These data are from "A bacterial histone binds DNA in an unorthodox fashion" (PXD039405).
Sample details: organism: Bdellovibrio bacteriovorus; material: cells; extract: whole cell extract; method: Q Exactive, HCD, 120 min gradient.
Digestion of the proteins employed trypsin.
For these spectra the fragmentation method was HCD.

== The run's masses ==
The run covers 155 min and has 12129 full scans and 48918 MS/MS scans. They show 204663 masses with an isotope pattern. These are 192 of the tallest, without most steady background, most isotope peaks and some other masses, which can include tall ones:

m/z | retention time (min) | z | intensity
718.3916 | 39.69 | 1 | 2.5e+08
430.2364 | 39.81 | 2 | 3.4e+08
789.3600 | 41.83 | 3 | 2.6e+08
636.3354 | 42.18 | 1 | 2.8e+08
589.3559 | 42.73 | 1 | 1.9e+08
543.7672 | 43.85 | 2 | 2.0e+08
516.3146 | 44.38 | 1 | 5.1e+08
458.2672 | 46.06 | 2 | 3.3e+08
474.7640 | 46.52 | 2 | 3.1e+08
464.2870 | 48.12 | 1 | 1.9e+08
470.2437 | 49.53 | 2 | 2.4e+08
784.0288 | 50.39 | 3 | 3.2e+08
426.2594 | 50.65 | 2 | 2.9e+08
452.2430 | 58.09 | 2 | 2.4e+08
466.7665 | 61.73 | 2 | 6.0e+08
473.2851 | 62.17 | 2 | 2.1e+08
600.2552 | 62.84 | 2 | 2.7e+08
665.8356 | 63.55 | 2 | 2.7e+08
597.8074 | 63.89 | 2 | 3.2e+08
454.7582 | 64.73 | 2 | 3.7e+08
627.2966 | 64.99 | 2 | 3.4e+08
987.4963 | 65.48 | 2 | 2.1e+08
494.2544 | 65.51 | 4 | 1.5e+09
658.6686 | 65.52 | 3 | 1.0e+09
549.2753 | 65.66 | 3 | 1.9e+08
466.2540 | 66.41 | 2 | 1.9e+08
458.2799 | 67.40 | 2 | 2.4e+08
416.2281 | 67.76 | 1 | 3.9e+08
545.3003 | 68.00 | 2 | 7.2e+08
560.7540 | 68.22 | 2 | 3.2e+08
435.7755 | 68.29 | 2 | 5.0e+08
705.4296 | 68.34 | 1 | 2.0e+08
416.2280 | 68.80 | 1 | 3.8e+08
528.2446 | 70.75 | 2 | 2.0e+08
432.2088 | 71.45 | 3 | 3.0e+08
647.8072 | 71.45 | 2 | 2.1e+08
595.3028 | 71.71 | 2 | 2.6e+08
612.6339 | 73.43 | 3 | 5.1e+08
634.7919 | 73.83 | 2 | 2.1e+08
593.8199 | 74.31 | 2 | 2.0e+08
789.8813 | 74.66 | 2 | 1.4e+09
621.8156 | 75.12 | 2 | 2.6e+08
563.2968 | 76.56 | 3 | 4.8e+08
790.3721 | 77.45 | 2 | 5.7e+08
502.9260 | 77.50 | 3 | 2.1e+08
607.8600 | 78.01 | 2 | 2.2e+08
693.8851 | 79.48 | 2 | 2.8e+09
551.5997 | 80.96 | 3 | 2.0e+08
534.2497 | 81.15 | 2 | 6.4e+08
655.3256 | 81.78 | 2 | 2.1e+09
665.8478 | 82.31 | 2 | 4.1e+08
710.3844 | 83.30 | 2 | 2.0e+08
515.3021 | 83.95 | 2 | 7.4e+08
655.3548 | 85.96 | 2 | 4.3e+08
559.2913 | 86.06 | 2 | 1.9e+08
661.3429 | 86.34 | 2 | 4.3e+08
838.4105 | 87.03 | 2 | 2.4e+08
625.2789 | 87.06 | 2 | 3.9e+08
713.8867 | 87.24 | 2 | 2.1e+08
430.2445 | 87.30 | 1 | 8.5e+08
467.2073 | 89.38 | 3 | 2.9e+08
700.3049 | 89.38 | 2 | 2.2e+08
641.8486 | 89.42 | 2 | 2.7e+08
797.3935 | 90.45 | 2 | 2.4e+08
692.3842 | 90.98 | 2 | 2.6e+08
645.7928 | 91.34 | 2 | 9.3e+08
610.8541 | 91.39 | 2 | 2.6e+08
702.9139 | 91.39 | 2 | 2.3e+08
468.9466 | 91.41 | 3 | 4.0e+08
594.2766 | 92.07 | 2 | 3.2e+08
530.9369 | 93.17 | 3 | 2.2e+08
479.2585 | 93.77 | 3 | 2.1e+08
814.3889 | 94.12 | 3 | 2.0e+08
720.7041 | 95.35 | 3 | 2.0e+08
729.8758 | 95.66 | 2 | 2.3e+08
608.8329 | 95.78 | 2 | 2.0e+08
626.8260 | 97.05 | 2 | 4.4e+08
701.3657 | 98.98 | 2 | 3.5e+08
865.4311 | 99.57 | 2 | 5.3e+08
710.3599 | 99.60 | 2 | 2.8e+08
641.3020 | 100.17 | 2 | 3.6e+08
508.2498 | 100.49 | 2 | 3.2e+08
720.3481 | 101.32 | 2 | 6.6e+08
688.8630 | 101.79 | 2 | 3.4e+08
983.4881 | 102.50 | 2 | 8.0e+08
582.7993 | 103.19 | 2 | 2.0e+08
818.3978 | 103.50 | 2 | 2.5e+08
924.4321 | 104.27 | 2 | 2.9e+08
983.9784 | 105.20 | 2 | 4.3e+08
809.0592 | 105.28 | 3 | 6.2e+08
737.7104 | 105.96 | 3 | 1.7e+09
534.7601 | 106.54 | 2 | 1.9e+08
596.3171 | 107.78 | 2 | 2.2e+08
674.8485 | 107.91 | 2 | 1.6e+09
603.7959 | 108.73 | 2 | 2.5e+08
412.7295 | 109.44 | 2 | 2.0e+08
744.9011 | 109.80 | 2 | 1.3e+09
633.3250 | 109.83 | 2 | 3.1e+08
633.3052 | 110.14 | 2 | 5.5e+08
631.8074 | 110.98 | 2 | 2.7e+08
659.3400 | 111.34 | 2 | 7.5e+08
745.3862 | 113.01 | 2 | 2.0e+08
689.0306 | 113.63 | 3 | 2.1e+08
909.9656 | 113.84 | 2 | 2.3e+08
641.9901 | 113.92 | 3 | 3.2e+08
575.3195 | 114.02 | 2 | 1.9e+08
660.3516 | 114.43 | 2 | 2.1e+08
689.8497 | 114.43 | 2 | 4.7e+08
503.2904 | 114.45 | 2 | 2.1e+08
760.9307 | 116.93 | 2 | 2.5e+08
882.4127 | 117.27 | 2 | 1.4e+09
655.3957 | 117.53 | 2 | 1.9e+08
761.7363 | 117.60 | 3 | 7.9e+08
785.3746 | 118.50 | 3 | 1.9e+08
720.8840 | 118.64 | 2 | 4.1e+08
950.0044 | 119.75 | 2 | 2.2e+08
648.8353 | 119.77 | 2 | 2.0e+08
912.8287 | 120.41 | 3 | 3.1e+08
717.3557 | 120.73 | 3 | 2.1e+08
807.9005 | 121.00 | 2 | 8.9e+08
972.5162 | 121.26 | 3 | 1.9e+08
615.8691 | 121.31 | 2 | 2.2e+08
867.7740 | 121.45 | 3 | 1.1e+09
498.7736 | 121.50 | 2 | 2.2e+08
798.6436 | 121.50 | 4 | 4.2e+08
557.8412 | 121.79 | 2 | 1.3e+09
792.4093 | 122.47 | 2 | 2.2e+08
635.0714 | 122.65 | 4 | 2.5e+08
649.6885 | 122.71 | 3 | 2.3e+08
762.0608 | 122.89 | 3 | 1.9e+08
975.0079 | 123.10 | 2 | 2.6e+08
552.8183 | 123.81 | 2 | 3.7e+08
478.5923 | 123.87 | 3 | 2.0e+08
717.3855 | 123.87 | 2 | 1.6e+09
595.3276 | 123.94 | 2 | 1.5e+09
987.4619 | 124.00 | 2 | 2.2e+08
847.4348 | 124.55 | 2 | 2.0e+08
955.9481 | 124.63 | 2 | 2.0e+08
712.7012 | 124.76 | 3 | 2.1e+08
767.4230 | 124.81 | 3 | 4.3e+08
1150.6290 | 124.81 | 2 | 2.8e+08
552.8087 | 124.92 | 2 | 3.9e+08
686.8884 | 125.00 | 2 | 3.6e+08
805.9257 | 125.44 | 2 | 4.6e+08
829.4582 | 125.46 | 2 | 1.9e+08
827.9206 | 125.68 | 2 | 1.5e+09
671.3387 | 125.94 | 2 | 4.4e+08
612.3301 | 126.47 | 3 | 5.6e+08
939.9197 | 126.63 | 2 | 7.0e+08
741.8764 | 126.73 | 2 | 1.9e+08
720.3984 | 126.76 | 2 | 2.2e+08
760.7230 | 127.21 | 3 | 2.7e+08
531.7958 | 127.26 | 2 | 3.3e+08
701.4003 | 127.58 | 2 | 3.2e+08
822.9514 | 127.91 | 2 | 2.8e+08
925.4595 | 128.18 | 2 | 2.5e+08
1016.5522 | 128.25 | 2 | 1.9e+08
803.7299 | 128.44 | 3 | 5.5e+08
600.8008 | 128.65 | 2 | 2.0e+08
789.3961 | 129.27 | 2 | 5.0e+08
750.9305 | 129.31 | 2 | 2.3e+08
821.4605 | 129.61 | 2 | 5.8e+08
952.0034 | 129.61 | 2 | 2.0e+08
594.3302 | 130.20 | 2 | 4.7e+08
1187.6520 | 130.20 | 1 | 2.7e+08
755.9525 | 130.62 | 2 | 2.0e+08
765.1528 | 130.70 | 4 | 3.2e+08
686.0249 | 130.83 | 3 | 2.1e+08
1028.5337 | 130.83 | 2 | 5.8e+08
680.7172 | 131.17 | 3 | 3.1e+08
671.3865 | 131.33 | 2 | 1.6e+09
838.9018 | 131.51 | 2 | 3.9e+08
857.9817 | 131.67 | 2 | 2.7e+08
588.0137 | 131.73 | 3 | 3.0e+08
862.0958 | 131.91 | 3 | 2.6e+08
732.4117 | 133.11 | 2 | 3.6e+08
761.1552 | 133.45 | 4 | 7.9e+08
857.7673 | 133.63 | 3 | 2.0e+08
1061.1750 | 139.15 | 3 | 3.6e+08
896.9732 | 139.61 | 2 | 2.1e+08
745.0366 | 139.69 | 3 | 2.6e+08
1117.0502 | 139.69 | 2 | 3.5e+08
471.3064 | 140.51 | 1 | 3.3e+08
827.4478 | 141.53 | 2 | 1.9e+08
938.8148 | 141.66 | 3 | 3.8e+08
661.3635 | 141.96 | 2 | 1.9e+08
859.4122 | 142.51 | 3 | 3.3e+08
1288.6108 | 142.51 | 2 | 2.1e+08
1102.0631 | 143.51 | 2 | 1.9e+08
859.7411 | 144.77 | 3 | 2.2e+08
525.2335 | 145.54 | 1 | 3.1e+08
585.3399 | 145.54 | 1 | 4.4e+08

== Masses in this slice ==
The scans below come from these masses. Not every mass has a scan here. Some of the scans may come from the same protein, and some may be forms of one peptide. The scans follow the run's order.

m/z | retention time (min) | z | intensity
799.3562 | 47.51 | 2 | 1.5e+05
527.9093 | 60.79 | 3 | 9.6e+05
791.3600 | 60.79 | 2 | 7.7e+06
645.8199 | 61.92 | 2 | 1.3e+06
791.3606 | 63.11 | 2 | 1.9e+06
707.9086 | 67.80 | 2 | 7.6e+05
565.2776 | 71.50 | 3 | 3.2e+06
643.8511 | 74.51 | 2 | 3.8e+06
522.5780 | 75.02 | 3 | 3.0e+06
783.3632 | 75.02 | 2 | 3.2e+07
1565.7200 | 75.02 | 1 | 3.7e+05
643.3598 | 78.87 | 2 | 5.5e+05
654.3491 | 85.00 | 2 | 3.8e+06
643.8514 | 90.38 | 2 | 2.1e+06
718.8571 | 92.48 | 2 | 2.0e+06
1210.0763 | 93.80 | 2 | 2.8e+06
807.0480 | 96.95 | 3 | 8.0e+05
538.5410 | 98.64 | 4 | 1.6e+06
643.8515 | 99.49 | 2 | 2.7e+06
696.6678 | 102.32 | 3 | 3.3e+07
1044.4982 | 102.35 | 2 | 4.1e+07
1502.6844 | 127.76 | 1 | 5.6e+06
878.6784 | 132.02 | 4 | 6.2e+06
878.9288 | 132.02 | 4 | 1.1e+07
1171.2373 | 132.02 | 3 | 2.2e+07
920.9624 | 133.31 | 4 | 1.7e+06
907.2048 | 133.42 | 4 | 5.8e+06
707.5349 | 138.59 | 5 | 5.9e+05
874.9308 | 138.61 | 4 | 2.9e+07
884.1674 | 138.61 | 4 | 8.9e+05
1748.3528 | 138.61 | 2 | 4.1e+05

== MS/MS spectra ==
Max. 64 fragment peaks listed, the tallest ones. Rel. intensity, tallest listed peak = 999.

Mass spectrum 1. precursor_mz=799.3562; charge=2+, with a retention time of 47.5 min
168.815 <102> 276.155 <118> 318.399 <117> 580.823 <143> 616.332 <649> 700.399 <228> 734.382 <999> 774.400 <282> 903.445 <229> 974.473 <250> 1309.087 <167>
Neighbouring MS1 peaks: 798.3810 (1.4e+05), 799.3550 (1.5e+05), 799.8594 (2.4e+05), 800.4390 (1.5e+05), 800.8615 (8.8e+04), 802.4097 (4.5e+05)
Peak labels:
276.155  y2
616.332  y6
774.400  y8
903.445  y9
974.473  y10
ID: ITDM[Oxidation]M[Oxidation]AESAPTAAEK
How sure: fairly confident, 90%

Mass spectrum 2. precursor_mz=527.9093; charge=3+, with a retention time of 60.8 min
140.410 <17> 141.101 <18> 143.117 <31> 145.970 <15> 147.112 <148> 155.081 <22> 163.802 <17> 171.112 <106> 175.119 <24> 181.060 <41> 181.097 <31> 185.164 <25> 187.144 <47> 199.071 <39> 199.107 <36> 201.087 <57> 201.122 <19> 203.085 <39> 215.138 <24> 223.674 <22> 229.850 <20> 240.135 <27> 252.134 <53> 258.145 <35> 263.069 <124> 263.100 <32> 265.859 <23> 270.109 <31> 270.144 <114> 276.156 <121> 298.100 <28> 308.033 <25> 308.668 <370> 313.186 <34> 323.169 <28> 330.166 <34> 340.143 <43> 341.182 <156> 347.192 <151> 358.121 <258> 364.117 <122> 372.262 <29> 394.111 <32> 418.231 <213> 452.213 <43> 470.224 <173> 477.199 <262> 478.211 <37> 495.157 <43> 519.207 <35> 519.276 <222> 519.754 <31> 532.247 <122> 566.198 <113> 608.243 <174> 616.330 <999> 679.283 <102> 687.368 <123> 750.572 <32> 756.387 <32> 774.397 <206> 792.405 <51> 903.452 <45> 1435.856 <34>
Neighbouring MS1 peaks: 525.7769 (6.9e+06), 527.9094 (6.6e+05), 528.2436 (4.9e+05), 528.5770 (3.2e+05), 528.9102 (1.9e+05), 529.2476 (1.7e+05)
Relative to scan 1, this peptide measures about 15.99 Da lighter. Recurring here: scan 1's y2, y6, y8 and y9.
Peak labels:
147.112  y1
276.156  y2
347.192  y3
418.231  y4
519.276  y5
616.330  y6
308.668  y6++
687.368  y7
774.397  y8
903.452  y9
215.138  b2
330.166  b3
477.199  b4
608.243  b5
679.283  b6
258.145  y2-H2O
756.387  y8-H2O
187.144  a2
171.112  int(PT-CO)
181.097  int(PT-H2O)
199.107  int(PT)
201.087  int(AE)
203.085  int(MA)
252.134  int(APT-H2O)
263.069  int(DM[Oxidation])
270.144  int(APT)
341.182  int(APTA)
364.117  int(TDM[Oxidation])
394.111  int(DM[Oxidation]M)
470.224  int(PTAAE)
495.157  int(TDM[Oxidation]M)
ID: ITDM[Oxidation]MAESAPTAAEK
How sure: fairly confident, 90%
Other possibilities: ITDMM[Oxidation]AESAPTAAEK (doubtful, 10%)

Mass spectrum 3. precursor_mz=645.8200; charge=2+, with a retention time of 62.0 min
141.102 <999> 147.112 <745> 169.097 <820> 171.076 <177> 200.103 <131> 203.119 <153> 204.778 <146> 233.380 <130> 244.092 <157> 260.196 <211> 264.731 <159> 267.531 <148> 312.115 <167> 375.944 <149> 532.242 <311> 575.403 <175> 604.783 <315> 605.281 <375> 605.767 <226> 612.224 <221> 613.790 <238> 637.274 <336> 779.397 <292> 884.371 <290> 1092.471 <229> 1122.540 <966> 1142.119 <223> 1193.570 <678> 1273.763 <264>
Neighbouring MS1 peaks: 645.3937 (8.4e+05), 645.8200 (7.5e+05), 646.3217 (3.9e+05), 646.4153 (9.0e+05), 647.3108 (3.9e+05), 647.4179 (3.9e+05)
Peak labels:
147.112  y1
260.196  y2
779.397  y6
1122.540  y9
1193.570  y10
169.097  b2
884.371  b8
141.102  a2
244.092  int(EN)
ID: PASQQENEFLK
How sure: confident, 99%

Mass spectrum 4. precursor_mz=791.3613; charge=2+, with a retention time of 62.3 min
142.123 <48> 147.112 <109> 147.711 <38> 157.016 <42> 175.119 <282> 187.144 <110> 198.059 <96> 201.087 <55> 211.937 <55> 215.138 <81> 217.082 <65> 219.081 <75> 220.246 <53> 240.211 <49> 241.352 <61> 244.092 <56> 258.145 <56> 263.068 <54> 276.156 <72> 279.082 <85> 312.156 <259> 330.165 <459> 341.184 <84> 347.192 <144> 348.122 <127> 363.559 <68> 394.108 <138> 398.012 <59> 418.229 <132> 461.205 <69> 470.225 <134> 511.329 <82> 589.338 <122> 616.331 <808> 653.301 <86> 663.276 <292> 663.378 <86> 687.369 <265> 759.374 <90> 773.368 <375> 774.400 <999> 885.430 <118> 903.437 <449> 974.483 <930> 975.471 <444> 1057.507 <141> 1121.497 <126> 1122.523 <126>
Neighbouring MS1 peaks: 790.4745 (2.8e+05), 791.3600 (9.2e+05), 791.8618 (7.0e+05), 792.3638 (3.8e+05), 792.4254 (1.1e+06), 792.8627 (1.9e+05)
Same neutral mass as scan 2, at another charge. A modification may sit on another residue here, which would move the fragments between the two sites. Recurring here: scan 2's y1, y2, y3, y4, y6, y7, y8 and y9.
Peak labels:
147.112  y1
276.156  y2
347.192  y3
418.229  y4
616.331  y6
687.369  y7
774.400  y8
903.437  y9
974.483  y10
1121.497  y11
215.138  b2
330.165  b3
461.205  b4
258.145  y2-H2O
885.430  y9-H2O
312.156  b3-H2O
187.144  a2
201.087  int(AE)
217.082  int(TD)
219.081  int(M[Oxidation]A)
279.082  int(MM[Oxidation])
341.184  int(APTA)
348.122  int(TDM)
394.108  int(DMM[Oxidation])
470.225  int(PTAAE)
ID: ITDMM[Oxidation]AESAPTAAEK
How sure: confident, 98%

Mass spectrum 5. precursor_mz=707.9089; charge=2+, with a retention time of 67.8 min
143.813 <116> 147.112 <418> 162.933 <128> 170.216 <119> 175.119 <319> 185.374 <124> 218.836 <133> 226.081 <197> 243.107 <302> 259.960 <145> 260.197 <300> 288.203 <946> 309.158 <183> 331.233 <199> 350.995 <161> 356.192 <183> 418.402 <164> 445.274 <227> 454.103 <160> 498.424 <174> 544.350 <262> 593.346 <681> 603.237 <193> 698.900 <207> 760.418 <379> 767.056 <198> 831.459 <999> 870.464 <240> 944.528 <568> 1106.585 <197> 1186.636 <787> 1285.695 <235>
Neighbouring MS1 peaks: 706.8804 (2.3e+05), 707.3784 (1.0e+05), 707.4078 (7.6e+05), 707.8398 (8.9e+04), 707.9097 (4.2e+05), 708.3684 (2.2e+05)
Peak labels:
147.112  y1
260.197  y2
331.233  y3
445.274  y4
544.350  y5
760.418  y7
831.459  y8
944.528  y9
1186.636  y11
1285.695  y12
870.464  b8
698.900  precursor-NH3++
243.107  int(NQ)
356.192  int(NQL)
ID: KVNQLASEVNALK via the M+1 peak
How sure: confident, 99%

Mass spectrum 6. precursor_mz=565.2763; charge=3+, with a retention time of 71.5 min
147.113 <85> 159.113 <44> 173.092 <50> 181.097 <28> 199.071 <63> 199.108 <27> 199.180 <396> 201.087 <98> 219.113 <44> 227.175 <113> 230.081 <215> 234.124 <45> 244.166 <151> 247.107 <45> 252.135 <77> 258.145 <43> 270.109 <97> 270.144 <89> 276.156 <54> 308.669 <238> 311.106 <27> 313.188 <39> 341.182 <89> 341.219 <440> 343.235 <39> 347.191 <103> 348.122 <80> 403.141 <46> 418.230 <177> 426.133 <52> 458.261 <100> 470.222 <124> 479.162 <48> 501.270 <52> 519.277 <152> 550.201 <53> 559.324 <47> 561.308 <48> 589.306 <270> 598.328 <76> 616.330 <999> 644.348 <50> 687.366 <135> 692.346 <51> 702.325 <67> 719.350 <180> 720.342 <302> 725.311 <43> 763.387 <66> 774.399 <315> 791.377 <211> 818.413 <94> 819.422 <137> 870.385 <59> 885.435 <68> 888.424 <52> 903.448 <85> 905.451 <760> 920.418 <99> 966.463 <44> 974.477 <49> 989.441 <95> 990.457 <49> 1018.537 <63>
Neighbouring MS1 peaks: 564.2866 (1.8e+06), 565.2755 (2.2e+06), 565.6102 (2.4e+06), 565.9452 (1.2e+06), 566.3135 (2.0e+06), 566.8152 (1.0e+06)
Relative to scan 1, this peptide measures about 96.11 Da heavier. Recurring here: scan 1's y2, y6, y8, y9 and y10.
Peak labels:
147.113  y1
276.156  y2
347.191  y3
418.230  y4
519.277  y5
616.330  y6
308.669  y6++
687.366  y7
774.399  y8
903.448  y9
974.477  y10
343.235  b3
458.261  b4
589.306  b5
720.342  b6
791.377  b7
920.418  b8
258.145  y2-H2O
501.270  y5-H2O
885.435  y9-H2O
702.325  b6-H2O
989.441  b9-H2O
561.308  a5
692.346  a6
763.387  a7
173.092  int(TA)
181.097  int(PT-H2O)
199.108  int(PT)
201.087  int(AE)
252.135  int(APT-H2O)
270.144  int(APT)
341.182  int(APTA)
348.122  int(TDM)
470.222  int(PTAAE)
479.162  int(TDMM)
ID: KITDMMAESAPTAAEK
How sure: confident, 99%
Probable second peptide in the scan: YM[Oxidation]DYSLPPK (2+), giving y2 244.166, b2 311.106, y3 341.219, b3 426.133, y7 819.422, y8 966.463

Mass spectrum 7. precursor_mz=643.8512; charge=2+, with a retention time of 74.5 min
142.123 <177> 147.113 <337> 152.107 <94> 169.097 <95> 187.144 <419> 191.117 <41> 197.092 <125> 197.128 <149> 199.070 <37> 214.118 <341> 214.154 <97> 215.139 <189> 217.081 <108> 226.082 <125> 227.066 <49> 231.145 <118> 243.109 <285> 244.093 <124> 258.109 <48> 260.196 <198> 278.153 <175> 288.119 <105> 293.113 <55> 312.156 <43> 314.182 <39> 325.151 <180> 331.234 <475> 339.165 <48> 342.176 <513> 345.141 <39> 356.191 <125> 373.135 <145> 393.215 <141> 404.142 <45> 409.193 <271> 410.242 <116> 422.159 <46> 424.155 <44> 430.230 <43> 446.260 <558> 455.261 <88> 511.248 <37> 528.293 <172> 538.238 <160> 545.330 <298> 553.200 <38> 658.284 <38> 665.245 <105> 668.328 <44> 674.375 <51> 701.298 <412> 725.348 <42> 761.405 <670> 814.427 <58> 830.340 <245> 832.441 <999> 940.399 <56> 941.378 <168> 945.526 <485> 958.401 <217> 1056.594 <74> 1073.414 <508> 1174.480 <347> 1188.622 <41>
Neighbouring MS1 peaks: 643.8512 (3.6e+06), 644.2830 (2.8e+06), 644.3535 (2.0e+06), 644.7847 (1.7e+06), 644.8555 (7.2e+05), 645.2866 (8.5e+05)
Peak labels:
147.113  y1
260.196  y2
331.234  y3
446.260  y4
545.330  y5
674.375  y6
761.405  y7
832.441  y8
945.526  y9
214.118  b2
342.176  b3
455.261  b4
814.427  y8-H2O
197.092  b2-NH3
325.151  b3-NH3
725.348  b7-NH3
314.182  a3
199.070  int(SE-H2O)
217.081  int(SE)
243.109  int(NQ)
288.119  int(ASE)
356.191  int(NQL)
ID: VNQLASEVN[Deamidated]ALK
How sure: confident, 99%

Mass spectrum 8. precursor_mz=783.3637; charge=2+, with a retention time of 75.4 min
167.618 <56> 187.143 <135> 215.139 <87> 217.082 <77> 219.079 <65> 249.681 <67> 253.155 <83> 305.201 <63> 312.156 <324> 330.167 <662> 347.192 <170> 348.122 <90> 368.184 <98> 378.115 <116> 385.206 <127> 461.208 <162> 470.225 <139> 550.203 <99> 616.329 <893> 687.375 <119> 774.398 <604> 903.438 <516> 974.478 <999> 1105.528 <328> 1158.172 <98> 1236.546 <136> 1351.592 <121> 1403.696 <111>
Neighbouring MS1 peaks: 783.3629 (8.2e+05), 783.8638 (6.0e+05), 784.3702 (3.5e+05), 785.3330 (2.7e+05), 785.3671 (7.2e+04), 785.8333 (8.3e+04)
Relative to scan 2, the neutral mass is about 15.99 Da lighter. Shared peaks include that scan's b2, b3, y3, y6, y7, y8 and y9. Shifted by that mass: scan 2's b4 to 461.208.
Peak labels:
347.192  y3
616.329  y6
687.375  y7
774.398  y8
903.438  y9
974.478  y10
1105.528  y11
1236.546  y12
1351.592  y13
215.139  b2
330.167  b3
461.208  b4
312.156  b3-H2O
187.143  a2
217.082  int(TD)
348.122  int(TDM)
378.115  int(DMM)
470.225  int(PTAAE)
ID: ITDMMAESAPTAAEK
How sure: confident, 99%

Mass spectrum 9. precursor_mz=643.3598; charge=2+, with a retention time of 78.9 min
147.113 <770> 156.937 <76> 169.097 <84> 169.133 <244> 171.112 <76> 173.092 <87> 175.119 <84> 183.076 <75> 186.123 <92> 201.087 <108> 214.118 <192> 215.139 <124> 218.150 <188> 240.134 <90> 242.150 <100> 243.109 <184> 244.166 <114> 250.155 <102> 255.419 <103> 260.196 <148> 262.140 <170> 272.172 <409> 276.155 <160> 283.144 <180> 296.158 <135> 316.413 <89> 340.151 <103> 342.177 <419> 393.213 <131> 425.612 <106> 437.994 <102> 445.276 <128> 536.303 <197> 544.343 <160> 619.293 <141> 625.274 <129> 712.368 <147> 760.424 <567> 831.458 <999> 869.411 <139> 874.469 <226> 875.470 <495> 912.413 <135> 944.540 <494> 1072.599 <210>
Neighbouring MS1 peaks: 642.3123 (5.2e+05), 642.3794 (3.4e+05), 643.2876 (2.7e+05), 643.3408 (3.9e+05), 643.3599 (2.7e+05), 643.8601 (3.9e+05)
Relative to scan 7, this peptide measures about 0.98 Da lighter. Recurring here: scan 7's b2, b3, y1 and y2. Shifted by that mass: scan 7's y4 to 445.276, y5 to 544.343, y7 to 760.424, y8 to 831.458, y9 to 944.540.
Peak labels:
147.113  y1
260.196  y2
445.276  y4
544.343  y5
760.424  y7
831.458  y8
944.540  y9
1072.599  y10
214.118  b2
342.177  b3
186.123  a2
242.150  int(QL)
243.109  int(NQ)
ID: VNQLASEVNALK
How sure: confident, 99%

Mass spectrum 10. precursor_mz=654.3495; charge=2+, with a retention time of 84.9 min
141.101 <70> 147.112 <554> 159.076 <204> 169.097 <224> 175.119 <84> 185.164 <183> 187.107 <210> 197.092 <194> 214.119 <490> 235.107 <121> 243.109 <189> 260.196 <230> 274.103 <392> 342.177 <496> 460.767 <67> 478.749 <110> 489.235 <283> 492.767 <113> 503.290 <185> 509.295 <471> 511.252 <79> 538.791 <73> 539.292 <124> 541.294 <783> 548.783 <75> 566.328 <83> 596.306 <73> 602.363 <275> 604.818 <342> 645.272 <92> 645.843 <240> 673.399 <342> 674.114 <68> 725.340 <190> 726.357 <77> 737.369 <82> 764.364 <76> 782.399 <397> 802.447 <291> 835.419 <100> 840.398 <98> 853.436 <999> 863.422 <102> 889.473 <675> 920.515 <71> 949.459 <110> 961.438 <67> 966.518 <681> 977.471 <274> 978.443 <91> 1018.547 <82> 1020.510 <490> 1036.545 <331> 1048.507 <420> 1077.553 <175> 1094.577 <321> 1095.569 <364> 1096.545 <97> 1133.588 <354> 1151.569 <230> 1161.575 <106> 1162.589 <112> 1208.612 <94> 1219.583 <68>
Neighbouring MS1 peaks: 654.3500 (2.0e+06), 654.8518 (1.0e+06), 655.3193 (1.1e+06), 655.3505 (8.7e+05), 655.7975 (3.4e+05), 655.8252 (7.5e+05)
Against scan 9, this peptide measures about 21.98 Da heavier. Shared peaks include that scan's b2, b3, y1 and y2. Shifted by that mass: that scan's y7 to 782.399, y8 to 853.436, y9 to 966.518, y10 to 1094.577.
Peak labels:
147.112  y1
260.196  y2
782.399  y7
853.436  y8
966.518  y9
1094.577  y10
1208.612  y11
604.818  y11++
214.119  b2
342.177  b3
764.364  b7
863.422  b8
977.471  b9
1048.507  b10
1161.575  b11
835.419  y8-H2O
1077.553  y10-NH3
538.791  y10-H2O++
197.092  b2-NH3
596.306  b6-NH3
1020.510  a10
1133.588  a11
645.843  precursor-NH3++
159.076  int(AS)
243.109  int(NQ)
ID: VNQLASEVNALK + a sodium ion in place of a proton (+21.982 Da) (site open)
How sure: fairly confident, 90%

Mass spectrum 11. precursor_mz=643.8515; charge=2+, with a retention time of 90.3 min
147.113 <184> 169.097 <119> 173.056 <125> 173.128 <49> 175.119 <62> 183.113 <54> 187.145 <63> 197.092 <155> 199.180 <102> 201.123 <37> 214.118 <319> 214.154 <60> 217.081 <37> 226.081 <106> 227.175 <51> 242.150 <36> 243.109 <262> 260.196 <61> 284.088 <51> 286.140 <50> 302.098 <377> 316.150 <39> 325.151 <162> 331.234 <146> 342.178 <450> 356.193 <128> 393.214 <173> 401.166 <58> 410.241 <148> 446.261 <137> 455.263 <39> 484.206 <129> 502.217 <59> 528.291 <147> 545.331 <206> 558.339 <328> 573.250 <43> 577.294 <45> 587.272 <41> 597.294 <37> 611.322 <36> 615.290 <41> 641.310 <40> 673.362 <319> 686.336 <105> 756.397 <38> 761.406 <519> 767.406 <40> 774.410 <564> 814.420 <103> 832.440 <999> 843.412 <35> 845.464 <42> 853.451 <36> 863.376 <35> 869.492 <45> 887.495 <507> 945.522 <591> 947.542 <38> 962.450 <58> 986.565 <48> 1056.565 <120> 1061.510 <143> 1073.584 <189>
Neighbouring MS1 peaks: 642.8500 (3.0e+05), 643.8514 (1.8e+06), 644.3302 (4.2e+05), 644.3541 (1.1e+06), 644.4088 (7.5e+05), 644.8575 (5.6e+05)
Same precursor as scan 7, but 16 min later. Recurring here: that scan's y1, y2, y3, y4, y5, y7, y8 and y9.
Peak labels:
147.113  y1
260.196  y2
331.234  y3
446.261  y4
545.331  y5
761.406  y7
832.440  y8
945.522  y9
1073.584  y10
214.118  b2
342.178  b3
455.263  b4
1056.565  y10-NH3
528.291  y10-H2O++
197.092  b2-NH3
325.151  b3-NH3
214.154  int(QL-CO)
217.081  int(SE)
242.150  int(QL)
243.109  int(NQ)
286.140  int(VN[Deamidated]A)
316.150  int(SEV)
356.193  int(NQL)
ID: VNQLASEVN[Deamidated]ALK
How sure: confident, 99%

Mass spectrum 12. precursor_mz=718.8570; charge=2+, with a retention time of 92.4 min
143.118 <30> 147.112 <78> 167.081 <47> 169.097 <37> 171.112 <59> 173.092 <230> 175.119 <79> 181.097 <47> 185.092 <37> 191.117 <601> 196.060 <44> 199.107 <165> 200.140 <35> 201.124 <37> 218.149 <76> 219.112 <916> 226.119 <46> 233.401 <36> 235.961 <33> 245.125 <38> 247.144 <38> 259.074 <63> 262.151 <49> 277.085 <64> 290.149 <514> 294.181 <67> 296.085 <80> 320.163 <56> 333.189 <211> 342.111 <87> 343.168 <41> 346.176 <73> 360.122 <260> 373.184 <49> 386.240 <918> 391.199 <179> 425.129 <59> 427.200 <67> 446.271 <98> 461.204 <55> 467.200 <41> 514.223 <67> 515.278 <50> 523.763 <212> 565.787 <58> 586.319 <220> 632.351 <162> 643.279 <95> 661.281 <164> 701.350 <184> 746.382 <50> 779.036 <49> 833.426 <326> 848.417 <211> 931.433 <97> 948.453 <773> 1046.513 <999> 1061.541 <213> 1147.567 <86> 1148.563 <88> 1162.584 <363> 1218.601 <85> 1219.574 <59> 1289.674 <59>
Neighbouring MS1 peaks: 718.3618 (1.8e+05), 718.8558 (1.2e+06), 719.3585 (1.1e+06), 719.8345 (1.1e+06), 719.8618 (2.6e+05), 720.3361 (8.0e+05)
Peak labels:
147.112  y1
218.149  y2
386.240  y4
515.278  y5
586.319  y6
701.350  y7
848.417  y8
1046.513  y10
523.763  y10++
1147.567  y11
1218.601  y12
219.112  b2
290.149  b3
391.199  b4
1219.574  b12
200.140  y2-H2O
201.124  y2-NH3
373.184  b4-H2O
191.117  a2
262.151  a3
169.097  int(PA)
171.112  int(TP-CO)
173.092  int(AT)
181.097  int(TP-H2O)
199.107  int(TP)
320.163  int(FAT)
346.176  int(PTF)
461.204  int(PTFD)
661.281  int(PTFDAE)
1148.563  y11 13C
ID: AFATPTFDAEPAAK
How sure: confident, 99%

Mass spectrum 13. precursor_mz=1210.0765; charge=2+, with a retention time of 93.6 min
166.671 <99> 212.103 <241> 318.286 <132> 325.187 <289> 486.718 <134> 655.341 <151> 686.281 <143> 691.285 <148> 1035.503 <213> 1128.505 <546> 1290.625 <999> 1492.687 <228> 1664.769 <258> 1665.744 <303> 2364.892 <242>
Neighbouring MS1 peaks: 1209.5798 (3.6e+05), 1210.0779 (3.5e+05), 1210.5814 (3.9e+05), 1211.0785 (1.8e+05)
Peak labels:
1035.503  y8
1290.625  y11
1492.687  y13
1664.769  y15
655.341  b6
1128.505  b11
212.103  int(PN)
325.187  int(PNI)
ID: DSKPNIVGDSDPASQQENEFLK via the M+1 peak
How sure: tentative, 60%
Other possibilities: another sequence or form (tentative, 40%)

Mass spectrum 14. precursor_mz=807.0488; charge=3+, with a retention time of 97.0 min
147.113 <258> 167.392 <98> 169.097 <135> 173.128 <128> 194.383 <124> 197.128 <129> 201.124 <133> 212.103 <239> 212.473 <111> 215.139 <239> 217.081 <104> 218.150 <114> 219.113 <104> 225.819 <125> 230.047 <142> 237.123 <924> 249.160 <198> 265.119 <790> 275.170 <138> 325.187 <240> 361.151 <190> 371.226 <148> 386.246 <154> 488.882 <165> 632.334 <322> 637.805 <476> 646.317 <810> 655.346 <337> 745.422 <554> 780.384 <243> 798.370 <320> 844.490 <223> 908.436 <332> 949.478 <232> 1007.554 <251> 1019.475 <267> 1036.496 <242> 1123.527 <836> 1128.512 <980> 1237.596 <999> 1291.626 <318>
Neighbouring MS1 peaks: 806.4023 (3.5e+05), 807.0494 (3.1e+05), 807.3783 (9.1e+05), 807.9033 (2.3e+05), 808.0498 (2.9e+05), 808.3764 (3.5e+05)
Peak labels:
147.113  y1
780.384  y6
908.436  y7
1036.496  y8
1123.527  y9
1291.626  y11
646.317  y11++
655.346  b6
1128.512  b11
1019.475  y8-NH3
637.805  y11-NH3++
325.187  int(PNI)
ID: DSKPNIVGDSDPASQQEN[Deamidated]EFLK
How sure: leaning, 80%
Other possibilities: another sequence or form (doubtful, 20%)

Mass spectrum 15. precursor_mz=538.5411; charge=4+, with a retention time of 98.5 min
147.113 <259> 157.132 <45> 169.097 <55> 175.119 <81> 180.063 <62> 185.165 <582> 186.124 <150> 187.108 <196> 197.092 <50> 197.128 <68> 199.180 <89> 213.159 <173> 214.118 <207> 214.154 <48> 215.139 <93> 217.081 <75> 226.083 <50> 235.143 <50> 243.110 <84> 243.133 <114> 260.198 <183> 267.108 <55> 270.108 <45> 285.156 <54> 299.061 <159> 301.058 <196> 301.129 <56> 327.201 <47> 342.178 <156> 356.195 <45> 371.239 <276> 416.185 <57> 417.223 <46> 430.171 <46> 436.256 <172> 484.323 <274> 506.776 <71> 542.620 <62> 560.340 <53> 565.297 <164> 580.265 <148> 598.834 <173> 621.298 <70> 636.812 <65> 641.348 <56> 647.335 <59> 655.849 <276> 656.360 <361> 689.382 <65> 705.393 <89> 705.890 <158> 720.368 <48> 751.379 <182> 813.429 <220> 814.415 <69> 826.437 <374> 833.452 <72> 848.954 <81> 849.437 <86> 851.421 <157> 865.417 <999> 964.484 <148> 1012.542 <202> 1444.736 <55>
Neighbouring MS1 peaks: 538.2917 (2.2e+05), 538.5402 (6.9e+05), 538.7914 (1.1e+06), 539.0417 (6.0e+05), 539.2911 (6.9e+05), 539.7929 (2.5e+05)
Relative to scan 9, the neutral mass is about 865.43 Da heavier. The peaks in common include that scan's b2, b3, y1 and y2.
Peak labels:
147.113  y1
260.198  y2
560.340  y5
689.382  y6
826.437  y7
1012.542  y8
506.776  y8++
598.834  y10++
655.849  y11++
705.393  y12++
813.429  y14++
542.620  y14+++
848.954  y15++
214.118  b2
342.178  b3
215.139  y4-NH3++
647.335  y11-NH3++
197.092  b2-NH3
1444.736  b13-H2O
186.124  a2
285.156  int(VNA)
356.195  int(NQL)
ID: VNQLASEVNALK[Carboxymethyl]HENSVLK
How sure: leaning, 75%
Other possibilities: another sequence or form (doubtful, 25%)

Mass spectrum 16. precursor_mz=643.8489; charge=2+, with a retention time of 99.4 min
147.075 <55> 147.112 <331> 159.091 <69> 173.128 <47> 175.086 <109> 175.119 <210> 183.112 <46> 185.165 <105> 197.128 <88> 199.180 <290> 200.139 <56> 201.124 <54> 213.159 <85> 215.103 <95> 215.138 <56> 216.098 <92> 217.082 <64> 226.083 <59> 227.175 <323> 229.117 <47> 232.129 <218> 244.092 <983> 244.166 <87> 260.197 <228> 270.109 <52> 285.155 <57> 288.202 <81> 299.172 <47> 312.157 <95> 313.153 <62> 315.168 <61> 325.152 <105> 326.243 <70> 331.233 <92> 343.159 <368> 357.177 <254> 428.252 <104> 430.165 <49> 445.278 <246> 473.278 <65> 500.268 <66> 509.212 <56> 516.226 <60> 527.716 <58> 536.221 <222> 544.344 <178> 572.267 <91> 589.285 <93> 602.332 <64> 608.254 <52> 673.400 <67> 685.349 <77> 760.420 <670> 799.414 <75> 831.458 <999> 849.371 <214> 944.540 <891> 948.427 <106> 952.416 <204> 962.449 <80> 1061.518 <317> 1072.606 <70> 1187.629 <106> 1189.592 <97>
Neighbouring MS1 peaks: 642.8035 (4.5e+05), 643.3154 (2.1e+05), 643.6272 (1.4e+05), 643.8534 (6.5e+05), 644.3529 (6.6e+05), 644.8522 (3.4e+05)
The same precursor as scan 7, but 25 min later. A modification may sit on another residue here, which would move the fragments between the two sites. Recurring here: that scan's y1, y2 and y3.
Peak labels:
147.112  y1
260.197  y2
331.233  y3
445.278  y4
544.344  y5
760.420  y7
831.458  y8
944.540  y9
1072.606  y10
1187.629  y11
215.103  b2
343.159  b3
428.252  y4-NH3
325.152  b3-H2O
315.168  a3
201.124  int(EV-CO)
216.098  int(N[Deamidated]Q-CO)
217.082  int(SE)
229.117  int(EV)
244.092  int(N[Deamidated]Q)
285.155  int(VNA)
299.172  int(NAL)
357.177  int(N[Deamidated]QL)
ID: VN[Deamidated]QLASEVNALK
How sure: confident, 99%

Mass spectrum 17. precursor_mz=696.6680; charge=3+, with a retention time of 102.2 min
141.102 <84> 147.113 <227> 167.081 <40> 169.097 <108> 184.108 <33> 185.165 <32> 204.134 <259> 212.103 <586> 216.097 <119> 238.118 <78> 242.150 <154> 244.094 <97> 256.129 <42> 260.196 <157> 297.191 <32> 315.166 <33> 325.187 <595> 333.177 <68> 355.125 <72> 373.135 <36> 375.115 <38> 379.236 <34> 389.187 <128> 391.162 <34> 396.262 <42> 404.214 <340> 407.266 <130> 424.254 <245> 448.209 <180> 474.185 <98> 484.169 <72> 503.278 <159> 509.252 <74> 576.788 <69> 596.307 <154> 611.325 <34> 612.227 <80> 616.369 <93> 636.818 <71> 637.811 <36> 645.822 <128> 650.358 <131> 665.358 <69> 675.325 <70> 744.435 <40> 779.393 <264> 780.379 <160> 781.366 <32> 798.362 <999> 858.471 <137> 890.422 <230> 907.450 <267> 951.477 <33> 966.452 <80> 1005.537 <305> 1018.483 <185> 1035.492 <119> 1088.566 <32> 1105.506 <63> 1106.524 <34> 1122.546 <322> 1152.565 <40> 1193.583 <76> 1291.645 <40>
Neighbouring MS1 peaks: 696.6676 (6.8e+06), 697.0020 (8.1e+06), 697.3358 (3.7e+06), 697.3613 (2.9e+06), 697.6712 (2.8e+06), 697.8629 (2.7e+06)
Compared with scan 3, this peptide measures about 797.36 Da heavier. The peaks in common include that scan's y1, y2, y6, y9 and y10. Moved by the same mass: scan 3's b2 to 966.452 (b10 here).
Peak labels:
147.113  y1
260.196  y2
407.266  y3
204.134  y3++
650.358  y5
779.393  y6
907.450  y7
1035.492  y8
1122.546  y9
1193.583  y10
645.822  y11++
212.103  b2
325.187  b3
424.254  b4
596.307  b6
798.362  b8
966.452  b10
890.422  y7-NH3
1018.483  y8-NH3
509.252  y8-H2O++
1105.506  y9-NH3
636.818  y11-H2O++
184.108  a2
297.191  a3
396.262  a4
141.102  int(PA-CO)
169.097  int(PA)
216.097  int(SQ)
238.118  int(PAS-H2O)
244.094  int(EN)
256.129  int(PAS)
355.125  int(ENE-H2O)
373.135  int(ENE)
375.115  int(GDSD)
391.162  int(NEF)
ID: PNIVGDSDPASQQENEFLK
How sure: confident, 99%

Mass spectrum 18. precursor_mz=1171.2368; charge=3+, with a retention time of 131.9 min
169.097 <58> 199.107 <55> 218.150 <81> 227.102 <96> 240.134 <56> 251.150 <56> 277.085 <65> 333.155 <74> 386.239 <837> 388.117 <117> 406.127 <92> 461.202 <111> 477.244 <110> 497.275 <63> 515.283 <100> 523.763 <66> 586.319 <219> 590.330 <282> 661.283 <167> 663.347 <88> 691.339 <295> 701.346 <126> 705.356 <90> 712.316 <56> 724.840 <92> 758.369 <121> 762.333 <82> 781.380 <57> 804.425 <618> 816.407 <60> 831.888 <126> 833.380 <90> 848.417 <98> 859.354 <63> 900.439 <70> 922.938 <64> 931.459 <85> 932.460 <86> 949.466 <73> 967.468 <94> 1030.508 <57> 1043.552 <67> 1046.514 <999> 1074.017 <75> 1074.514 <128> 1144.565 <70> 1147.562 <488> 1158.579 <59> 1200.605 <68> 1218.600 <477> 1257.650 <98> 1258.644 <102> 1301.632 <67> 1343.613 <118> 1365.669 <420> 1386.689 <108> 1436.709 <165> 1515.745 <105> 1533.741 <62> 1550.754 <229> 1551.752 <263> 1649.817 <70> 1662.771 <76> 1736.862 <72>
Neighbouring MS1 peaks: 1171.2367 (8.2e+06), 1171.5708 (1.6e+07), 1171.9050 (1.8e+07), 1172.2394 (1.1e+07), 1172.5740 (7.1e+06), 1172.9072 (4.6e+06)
Relative to scan 12, this peptide measures about 2074.99 Da heavier. Recurring here: that scan's y5, y6, y7, y8, y10, y10++, y11 and y12.
Peak labels:
218.150  y2
386.239  y4
515.283  y5
586.319  y6
701.346  y7
848.417  y8
949.466  y9
1046.514  y10
523.763  y10++
1147.562  y11
1218.600  y12
1365.669  y13
1436.709  y14
1550.754  y15
1649.817  y16
1736.862  y17
691.339  b6
804.425  b7
1144.565  b10
1257.650  b11
1386.689  b12
1515.745  b13
758.369  b13++
1662.771  b14
831.888  b14++
1074.017  b19++
497.275  y5-H2O
931.459  y9-H2O
816.407  y16-H2O++
922.938  b16-H2O++
663.347  a6
169.097  int(PA)
199.107  int(TP)
227.102  int(PE)
240.134  int(PAA)
251.150  int(LH)
277.085  int(EM[Oxidation])
333.155  int(NAF)
388.117  int(EEM[Oxidation]-H2O)
406.127  int(EEM[Oxidation])
461.202  int(PTFD)
477.244  int(PELH)
590.330  int(PELHI)
661.283  int(PTFDAE)
712.316  int(PENIEE)
932.460  y9-H2O 13C
1074.514  b19++ 13C
1258.644  b11 13C
1551.752  y15 13C
ID: VDPELHIPENIEEM[Oxidation]LSVNAFATPTFDAEPAAK
How sure: confident, 99%

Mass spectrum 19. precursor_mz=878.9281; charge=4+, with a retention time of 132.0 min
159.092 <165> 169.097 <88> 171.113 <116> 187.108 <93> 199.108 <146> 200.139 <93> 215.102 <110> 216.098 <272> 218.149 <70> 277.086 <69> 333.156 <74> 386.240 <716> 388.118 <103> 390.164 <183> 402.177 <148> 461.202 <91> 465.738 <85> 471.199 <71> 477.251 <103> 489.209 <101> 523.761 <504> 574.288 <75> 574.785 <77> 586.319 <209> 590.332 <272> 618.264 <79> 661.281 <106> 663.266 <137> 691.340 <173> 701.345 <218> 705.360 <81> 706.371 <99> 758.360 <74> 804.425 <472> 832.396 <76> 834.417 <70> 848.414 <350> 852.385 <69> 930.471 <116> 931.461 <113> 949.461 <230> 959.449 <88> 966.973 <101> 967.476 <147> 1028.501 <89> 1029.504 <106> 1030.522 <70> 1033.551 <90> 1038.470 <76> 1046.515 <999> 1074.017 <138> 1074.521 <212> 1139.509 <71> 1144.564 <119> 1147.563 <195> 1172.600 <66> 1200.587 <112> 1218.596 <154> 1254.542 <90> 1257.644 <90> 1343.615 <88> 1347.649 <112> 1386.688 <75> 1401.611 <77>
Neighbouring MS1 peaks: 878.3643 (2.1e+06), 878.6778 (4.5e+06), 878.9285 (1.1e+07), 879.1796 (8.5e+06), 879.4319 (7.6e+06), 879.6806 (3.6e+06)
Peak labels:
218.149  y2
386.240  y4
586.319  y6
701.345  y7
848.414  y8
949.461  y9
1046.515  y10
523.761  y10++
1147.563  y11
574.288  y11++
1218.596  y12
215.102  b2
691.340  b6
804.425  b7
1030.522  b9
1144.564  b10
1257.644  b11
1386.688  b12
1074.017  b19++
200.139  y2-H2O
1028.501  y10-H2O
1200.587  y12-H2O
1347.649  y13-H2O
187.108  a2
169.097  int(PA)
171.113  int(TP-CO)
199.108  int(TP)
277.086  int(EM[Oxidation])
333.156  int(NAF)
461.202  int(PTFD)
590.332  int(PELHI)
661.281  int(PTFDAE)
574.785  y11++ 13C
1029.504  y10-H2O 13C
1074.521  b19++ 13C
ID: VDPELHIPENIEEM[Oxidation]LSVNAFATPTFDAEPAAK via the M+1 peak
How sure: fairly confident, 95%

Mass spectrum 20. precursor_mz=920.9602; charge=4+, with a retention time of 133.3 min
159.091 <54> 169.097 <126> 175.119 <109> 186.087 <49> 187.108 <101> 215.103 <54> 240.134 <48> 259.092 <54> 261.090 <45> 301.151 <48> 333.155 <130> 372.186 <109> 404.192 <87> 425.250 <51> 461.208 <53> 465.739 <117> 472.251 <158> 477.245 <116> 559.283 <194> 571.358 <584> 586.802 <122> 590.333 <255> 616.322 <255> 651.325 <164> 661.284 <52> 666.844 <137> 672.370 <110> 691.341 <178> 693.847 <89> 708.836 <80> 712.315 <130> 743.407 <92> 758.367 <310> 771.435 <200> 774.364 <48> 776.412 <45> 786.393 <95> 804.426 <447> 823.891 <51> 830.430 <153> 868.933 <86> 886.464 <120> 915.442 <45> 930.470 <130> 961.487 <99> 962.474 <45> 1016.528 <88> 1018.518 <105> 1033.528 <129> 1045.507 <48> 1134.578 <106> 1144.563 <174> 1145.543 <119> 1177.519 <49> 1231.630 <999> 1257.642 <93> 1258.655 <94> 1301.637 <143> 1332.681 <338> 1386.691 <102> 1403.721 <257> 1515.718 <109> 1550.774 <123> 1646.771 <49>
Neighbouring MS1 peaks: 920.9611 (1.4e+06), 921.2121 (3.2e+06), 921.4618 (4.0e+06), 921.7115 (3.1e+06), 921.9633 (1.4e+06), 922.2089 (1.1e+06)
Peak labels:
571.358  y5
771.435  y7
886.464  y8
1033.528  y9
1134.578  y10
1231.630  y11
616.322  y11++
1332.681  y12
666.844  y12++
1403.721  y13
1550.774  y14
961.487  y18++
215.103  b2
691.341  b6
804.426  b7
1144.563  b10
1257.642  b11
1386.691  b12
693.847  b12++
758.367  b13++
1646.771  b14
823.891  b14++
559.283  y10-NH3++
915.442  b16-NH3++
187.108  a2
169.097  int(PA)
186.087  int(NA)
240.134  int(PAA)
259.092  int(EE)
261.090  int(EM)
301.151  int(SVN)
333.155  int(NAF)
372.186  int(SVNA)
404.192  int(NAFA)
425.250  int(PAAK[Carbamidomethyl])
461.208  int(EMLS)
477.245  int(PELH)
590.333  int(PELHI)
661.284  int(PTFDAE)
712.315  int(PENIEE)
1258.655  b11 13C
ID: VDPELHIPENIEEMLSVNAFATPTFDAEPAAK[Carbamidomethyl]K
How sure: tentative, 45%
Other possibilities: VDPELHIPENIEEMLSVNAFATPTFDAEPAAKK[Carbamidomethyl] (doubtful, 25%); another sequence or form (doubtful, 30%)

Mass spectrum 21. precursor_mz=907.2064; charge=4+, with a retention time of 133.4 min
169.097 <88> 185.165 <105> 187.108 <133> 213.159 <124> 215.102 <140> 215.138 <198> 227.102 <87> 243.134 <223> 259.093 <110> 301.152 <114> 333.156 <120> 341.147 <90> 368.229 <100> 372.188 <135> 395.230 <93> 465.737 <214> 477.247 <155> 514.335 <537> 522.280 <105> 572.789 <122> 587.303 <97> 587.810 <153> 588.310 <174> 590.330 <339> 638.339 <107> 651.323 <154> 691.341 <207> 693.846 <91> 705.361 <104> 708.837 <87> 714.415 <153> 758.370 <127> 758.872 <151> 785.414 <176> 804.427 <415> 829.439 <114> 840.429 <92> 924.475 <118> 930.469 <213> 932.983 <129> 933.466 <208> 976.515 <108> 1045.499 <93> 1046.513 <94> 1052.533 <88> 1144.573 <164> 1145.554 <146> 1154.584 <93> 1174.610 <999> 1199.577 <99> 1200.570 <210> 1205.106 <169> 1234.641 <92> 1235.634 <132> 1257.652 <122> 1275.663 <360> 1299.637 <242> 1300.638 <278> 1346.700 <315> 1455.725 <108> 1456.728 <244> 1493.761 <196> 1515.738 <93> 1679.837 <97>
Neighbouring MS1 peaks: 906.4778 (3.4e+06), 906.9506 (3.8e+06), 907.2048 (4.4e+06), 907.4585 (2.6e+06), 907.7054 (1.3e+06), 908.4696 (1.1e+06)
Peak labels:
514.335  y5
714.415  y7
829.439  y8
976.515  y9
1174.610  y11
587.810  y11++
1275.663  y12
638.339  y12++
1346.700  y13
1493.761  y14
522.280  y15+++
932.983  y18++
215.102  b2
691.341  b6
804.427  b7
1144.573  b10
572.789  b10++
1257.652  b11
693.846  b12++
1515.738  b13
758.370  b13++
1455.725  b26++
924.475  y18-NH3++
1046.513  y20-NH3++
187.108  a2
169.097  int(PA)
215.138  int(EL-CO)
227.102  int(PE)
243.134  int(EL)
259.093  int(EE)
301.152  int(SVN)
333.156  int(NAF)
341.147  int(PEN)
368.229  int(PAAK)
372.188  int(SVNA)
477.247  int(PELH)
590.330  int(PELHI)
588.310  y11++ 13C
758.872  b13++ 13C
ID: VDPELHIPENIEEMLSVNAFATPTFDAEPAAKK via the M+2 peak
How sure: leaning, 75%
Other possibilities: VDPELHIPENIEEMLSVN[Deamidated]AFATPTFDAEPAAKK via the M+1 peak (doubtful, 25%)

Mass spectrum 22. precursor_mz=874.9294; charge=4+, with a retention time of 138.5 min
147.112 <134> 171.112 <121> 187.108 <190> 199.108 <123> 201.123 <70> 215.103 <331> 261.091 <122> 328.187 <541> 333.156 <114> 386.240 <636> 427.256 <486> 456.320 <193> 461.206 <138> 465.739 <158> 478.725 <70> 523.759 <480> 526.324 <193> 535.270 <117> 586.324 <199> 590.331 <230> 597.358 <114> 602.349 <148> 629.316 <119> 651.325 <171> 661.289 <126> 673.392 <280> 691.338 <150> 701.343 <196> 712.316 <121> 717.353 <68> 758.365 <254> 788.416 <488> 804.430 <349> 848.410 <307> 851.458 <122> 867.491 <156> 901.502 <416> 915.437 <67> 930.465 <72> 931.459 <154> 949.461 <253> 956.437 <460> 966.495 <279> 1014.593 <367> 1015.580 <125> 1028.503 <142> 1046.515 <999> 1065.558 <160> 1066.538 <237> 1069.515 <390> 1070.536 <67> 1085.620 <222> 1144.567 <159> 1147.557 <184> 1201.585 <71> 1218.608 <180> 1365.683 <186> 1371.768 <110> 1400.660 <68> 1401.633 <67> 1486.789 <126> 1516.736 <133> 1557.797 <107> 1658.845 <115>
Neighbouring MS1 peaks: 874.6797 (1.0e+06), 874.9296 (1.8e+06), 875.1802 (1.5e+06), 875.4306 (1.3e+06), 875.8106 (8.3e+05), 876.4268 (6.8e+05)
Peak labels:
147.112  y1
386.240  y4
586.324  y6
701.343  y7
848.410  y8
949.461  y9
1046.515  y10
523.759  y10++
1147.557  y11
1218.608  y12
1365.683  y13
215.103  b2
691.338  b6
804.430  b7
1144.567  b10
629.316  b11++
758.365  b13++
201.123  y2-NH3
931.459  y9-H2O
1028.503  y10-H2O
1201.585  y12-NH3
915.437  b16-NH3++
187.108  a2
171.112  int(TP-CO)
199.108  int(TP)
261.091  int(EM)
333.156  int(NAF)
461.206  int(EMLS)
590.331  int(PELHI)
712.316  int(PENIEE)
ID: VDPELHIPENIEEMLSVNAFATPTFDAEPAAK via the M+1 peak
How sure: fairly confident, 85%
Other possibilities: VDPELHIPENIEEMLSVN[Deamidated]AFATPTFDAEPAAK (doubtful, 10%)

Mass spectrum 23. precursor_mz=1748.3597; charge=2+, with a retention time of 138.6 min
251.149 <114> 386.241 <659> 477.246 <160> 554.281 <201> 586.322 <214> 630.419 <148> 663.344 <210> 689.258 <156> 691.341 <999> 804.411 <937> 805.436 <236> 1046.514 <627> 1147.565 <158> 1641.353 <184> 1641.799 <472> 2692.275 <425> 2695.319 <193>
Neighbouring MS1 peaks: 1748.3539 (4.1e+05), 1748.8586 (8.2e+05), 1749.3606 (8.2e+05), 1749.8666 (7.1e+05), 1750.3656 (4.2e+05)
Against scan 18, this peptide measures about 15.98 Da lighter. Shared peaks include that scan's b6, y4, y6, y10 and y11.
Peak labels:
386.241  y4
586.322  y6
1046.514  y10
1147.565  y11
2692.275  y25
554.281  b5
691.341  b6
663.344  a6
251.149  int(LH)
477.246  int(PELH)
ID: VDPELHIPENIEEMLSVNAFATPTFDAEPAAK
How sure: tentative, 60%
Other possibilities: another sequence or form (tentative, 40%)

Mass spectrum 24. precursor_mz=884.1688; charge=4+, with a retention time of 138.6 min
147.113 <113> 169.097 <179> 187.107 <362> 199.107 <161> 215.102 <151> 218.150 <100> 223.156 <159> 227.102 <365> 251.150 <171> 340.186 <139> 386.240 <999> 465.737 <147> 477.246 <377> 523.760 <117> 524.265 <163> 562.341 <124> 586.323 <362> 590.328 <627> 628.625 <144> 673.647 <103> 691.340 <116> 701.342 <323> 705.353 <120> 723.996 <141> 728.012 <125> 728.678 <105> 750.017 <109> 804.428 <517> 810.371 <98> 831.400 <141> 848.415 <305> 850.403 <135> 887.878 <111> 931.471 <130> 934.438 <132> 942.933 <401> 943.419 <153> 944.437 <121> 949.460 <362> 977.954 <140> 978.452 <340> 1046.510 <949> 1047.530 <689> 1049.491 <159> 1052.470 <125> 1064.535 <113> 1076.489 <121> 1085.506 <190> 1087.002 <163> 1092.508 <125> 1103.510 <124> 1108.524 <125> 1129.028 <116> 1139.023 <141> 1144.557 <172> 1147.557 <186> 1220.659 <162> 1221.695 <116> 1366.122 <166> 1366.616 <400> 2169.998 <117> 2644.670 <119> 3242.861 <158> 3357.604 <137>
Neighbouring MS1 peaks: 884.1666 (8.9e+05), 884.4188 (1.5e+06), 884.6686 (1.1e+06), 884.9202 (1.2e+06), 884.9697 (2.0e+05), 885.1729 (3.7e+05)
Relative to scan 18, this peptide measures about 21.96 Da heavier. The peaks in common include that scan's y4, y6, y7, y8, y9, y10, y10++ and y11.
Peak labels:
147.113  y1
218.150  y2
386.240  y4
586.323  y6
701.342  y7
848.415  y8
949.460  y9
1046.510  y10
523.760  y10++
1147.557  y11
1139.023  y21++
215.102  b2
691.340  b6
804.428  b7
1144.557  b10
942.933  b16++
1049.491  b18++
831.400  y8-NH3
931.471  y9-H2O
1076.489  b19-NH3++
187.107  a2
169.097  int(PA)
199.107  int(TP)
223.156  int(LH-CO)
227.102  int(PE)
251.150  int(LH)
340.186  int(PEL)
477.246  int(PELH)
590.328  int(PELHI)
ID: VDPELHIPENIEEMLSVNAFATPTFDAEPAAK with a potassium ion in place of a proton (+37.956 Da) (unlocalised)
How sure: fairly confident, 90%

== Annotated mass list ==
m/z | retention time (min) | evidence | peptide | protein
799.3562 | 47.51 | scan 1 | ITDM[Oxidation]M[Oxidation]AESAPTAAEK | fliG
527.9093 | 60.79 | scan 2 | ITDM[Oxidation]MAESAPTAAEK (site uncertain) | fliG
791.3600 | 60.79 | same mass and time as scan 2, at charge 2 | ITDM[Oxidation]MAESAPTAAEK (site uncertain) | fliG
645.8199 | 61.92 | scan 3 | PASQQENEFLK | fliG
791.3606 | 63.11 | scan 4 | ITDMM[Oxidation]AESAPTAAEK | fliG
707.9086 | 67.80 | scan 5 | KVNQLASEVNALK via the M+1 peak | fliG
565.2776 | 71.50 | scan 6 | KITDMMAESAPTAAEK | fliG
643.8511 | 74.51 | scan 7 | VNQLASEVN[Deamidated]ALK | fliG
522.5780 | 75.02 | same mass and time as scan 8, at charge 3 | ITDMMAESAPTAAEK | fliG
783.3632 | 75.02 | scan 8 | ITDMMAESAPTAAEK | fliG
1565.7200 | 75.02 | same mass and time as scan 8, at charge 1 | ITDMMAESAPTAAEK | fliG
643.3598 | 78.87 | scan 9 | VNQLASEVNALK | fliG
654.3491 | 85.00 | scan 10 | VNQLASEVNALK, carrying a sodium ion in place of a proton (+21.982 Da) at an undetermined site | fliG
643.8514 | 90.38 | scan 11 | VNQLASEVN[Deamidated]ALK | fliG
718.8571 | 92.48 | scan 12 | AFATPTFDAEPAAK | fliG
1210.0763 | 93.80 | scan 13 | DSKPNIVGDSDPASQQENEFLK via the M+1 peak (uncertain) | fliG, if the peptide is right
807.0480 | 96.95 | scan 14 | DSKPNIVGDSDPASQQEN[Deamidated]EFLK (uncertain) | fliG, if the peptide is right
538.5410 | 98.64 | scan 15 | VNQLASEVNALK[Carboxymethyl]HENSVLK (uncertain) | fliG, if the peptide is right
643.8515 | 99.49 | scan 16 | VN[Deamidated]QLASEVNALK | fliG
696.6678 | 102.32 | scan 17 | PNIVGDSDPASQQENEFLK | fliG
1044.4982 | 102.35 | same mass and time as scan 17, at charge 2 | PNIVGDSDPASQQENEFLK | fliG
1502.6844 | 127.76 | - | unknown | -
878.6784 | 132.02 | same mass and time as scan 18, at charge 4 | VDPELHIPENIEEM[Oxidation]LSVNAFATPTFDAEPAAK | fliG
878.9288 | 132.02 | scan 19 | VDPELHIPENIEEM[Oxidation]LSVNAFATPTFDAEPAAK via the M+1 peak | fliG
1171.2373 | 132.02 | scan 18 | VDPELHIPENIEEM[Oxidation]LSVNAFATPTFDAEPAAK | fliG
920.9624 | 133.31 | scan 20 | VDPELHIPENIEEMLSVNAFATPTFDAEPAAK[Carbamidomethyl]K (only a guess) | fliG, if the peptide is right
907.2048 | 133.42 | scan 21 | VDPELHIPENIEEMLSVNAFATPTFDAEPAAKK via the M+2 peak (uncertain) | fliG
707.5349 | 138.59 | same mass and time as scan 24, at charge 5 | VDPELHIPENIEEMLSVNAFATPTFDAEPAAK and a potassium ion in place of a proton (+37.956 Da), position not fixed by the fragments | fliG
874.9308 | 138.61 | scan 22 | VDPELHIPENIEEMLSVNAFATPTFDAEPAAK via the M+1 peak | fliG
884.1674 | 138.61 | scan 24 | VDPELHIPENIEEMLSVNAFATPTFDAEPAAK + a potassium ion in place of a proton (+37.956 Da) (site open) | fliG
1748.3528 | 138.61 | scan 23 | VDPELHIPENIEEMLSVNAFATPTFDAEPAAK (uncertain) | fliG, if the peptide is right

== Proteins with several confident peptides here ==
- Scans 1, 2, 3, 4, 5, 6, 7, 8, 9, 10, 11, 12, 16, 17, 18, 19, 21, 22 and 24: 9 peptides of FliG protein (fliG, Q6MPH8). These scans cover residues 167-182, 207-239, 243-261 and 263-275 of its 292 residues. Scans 13, 14, 15, 20 and 23 may belong here too.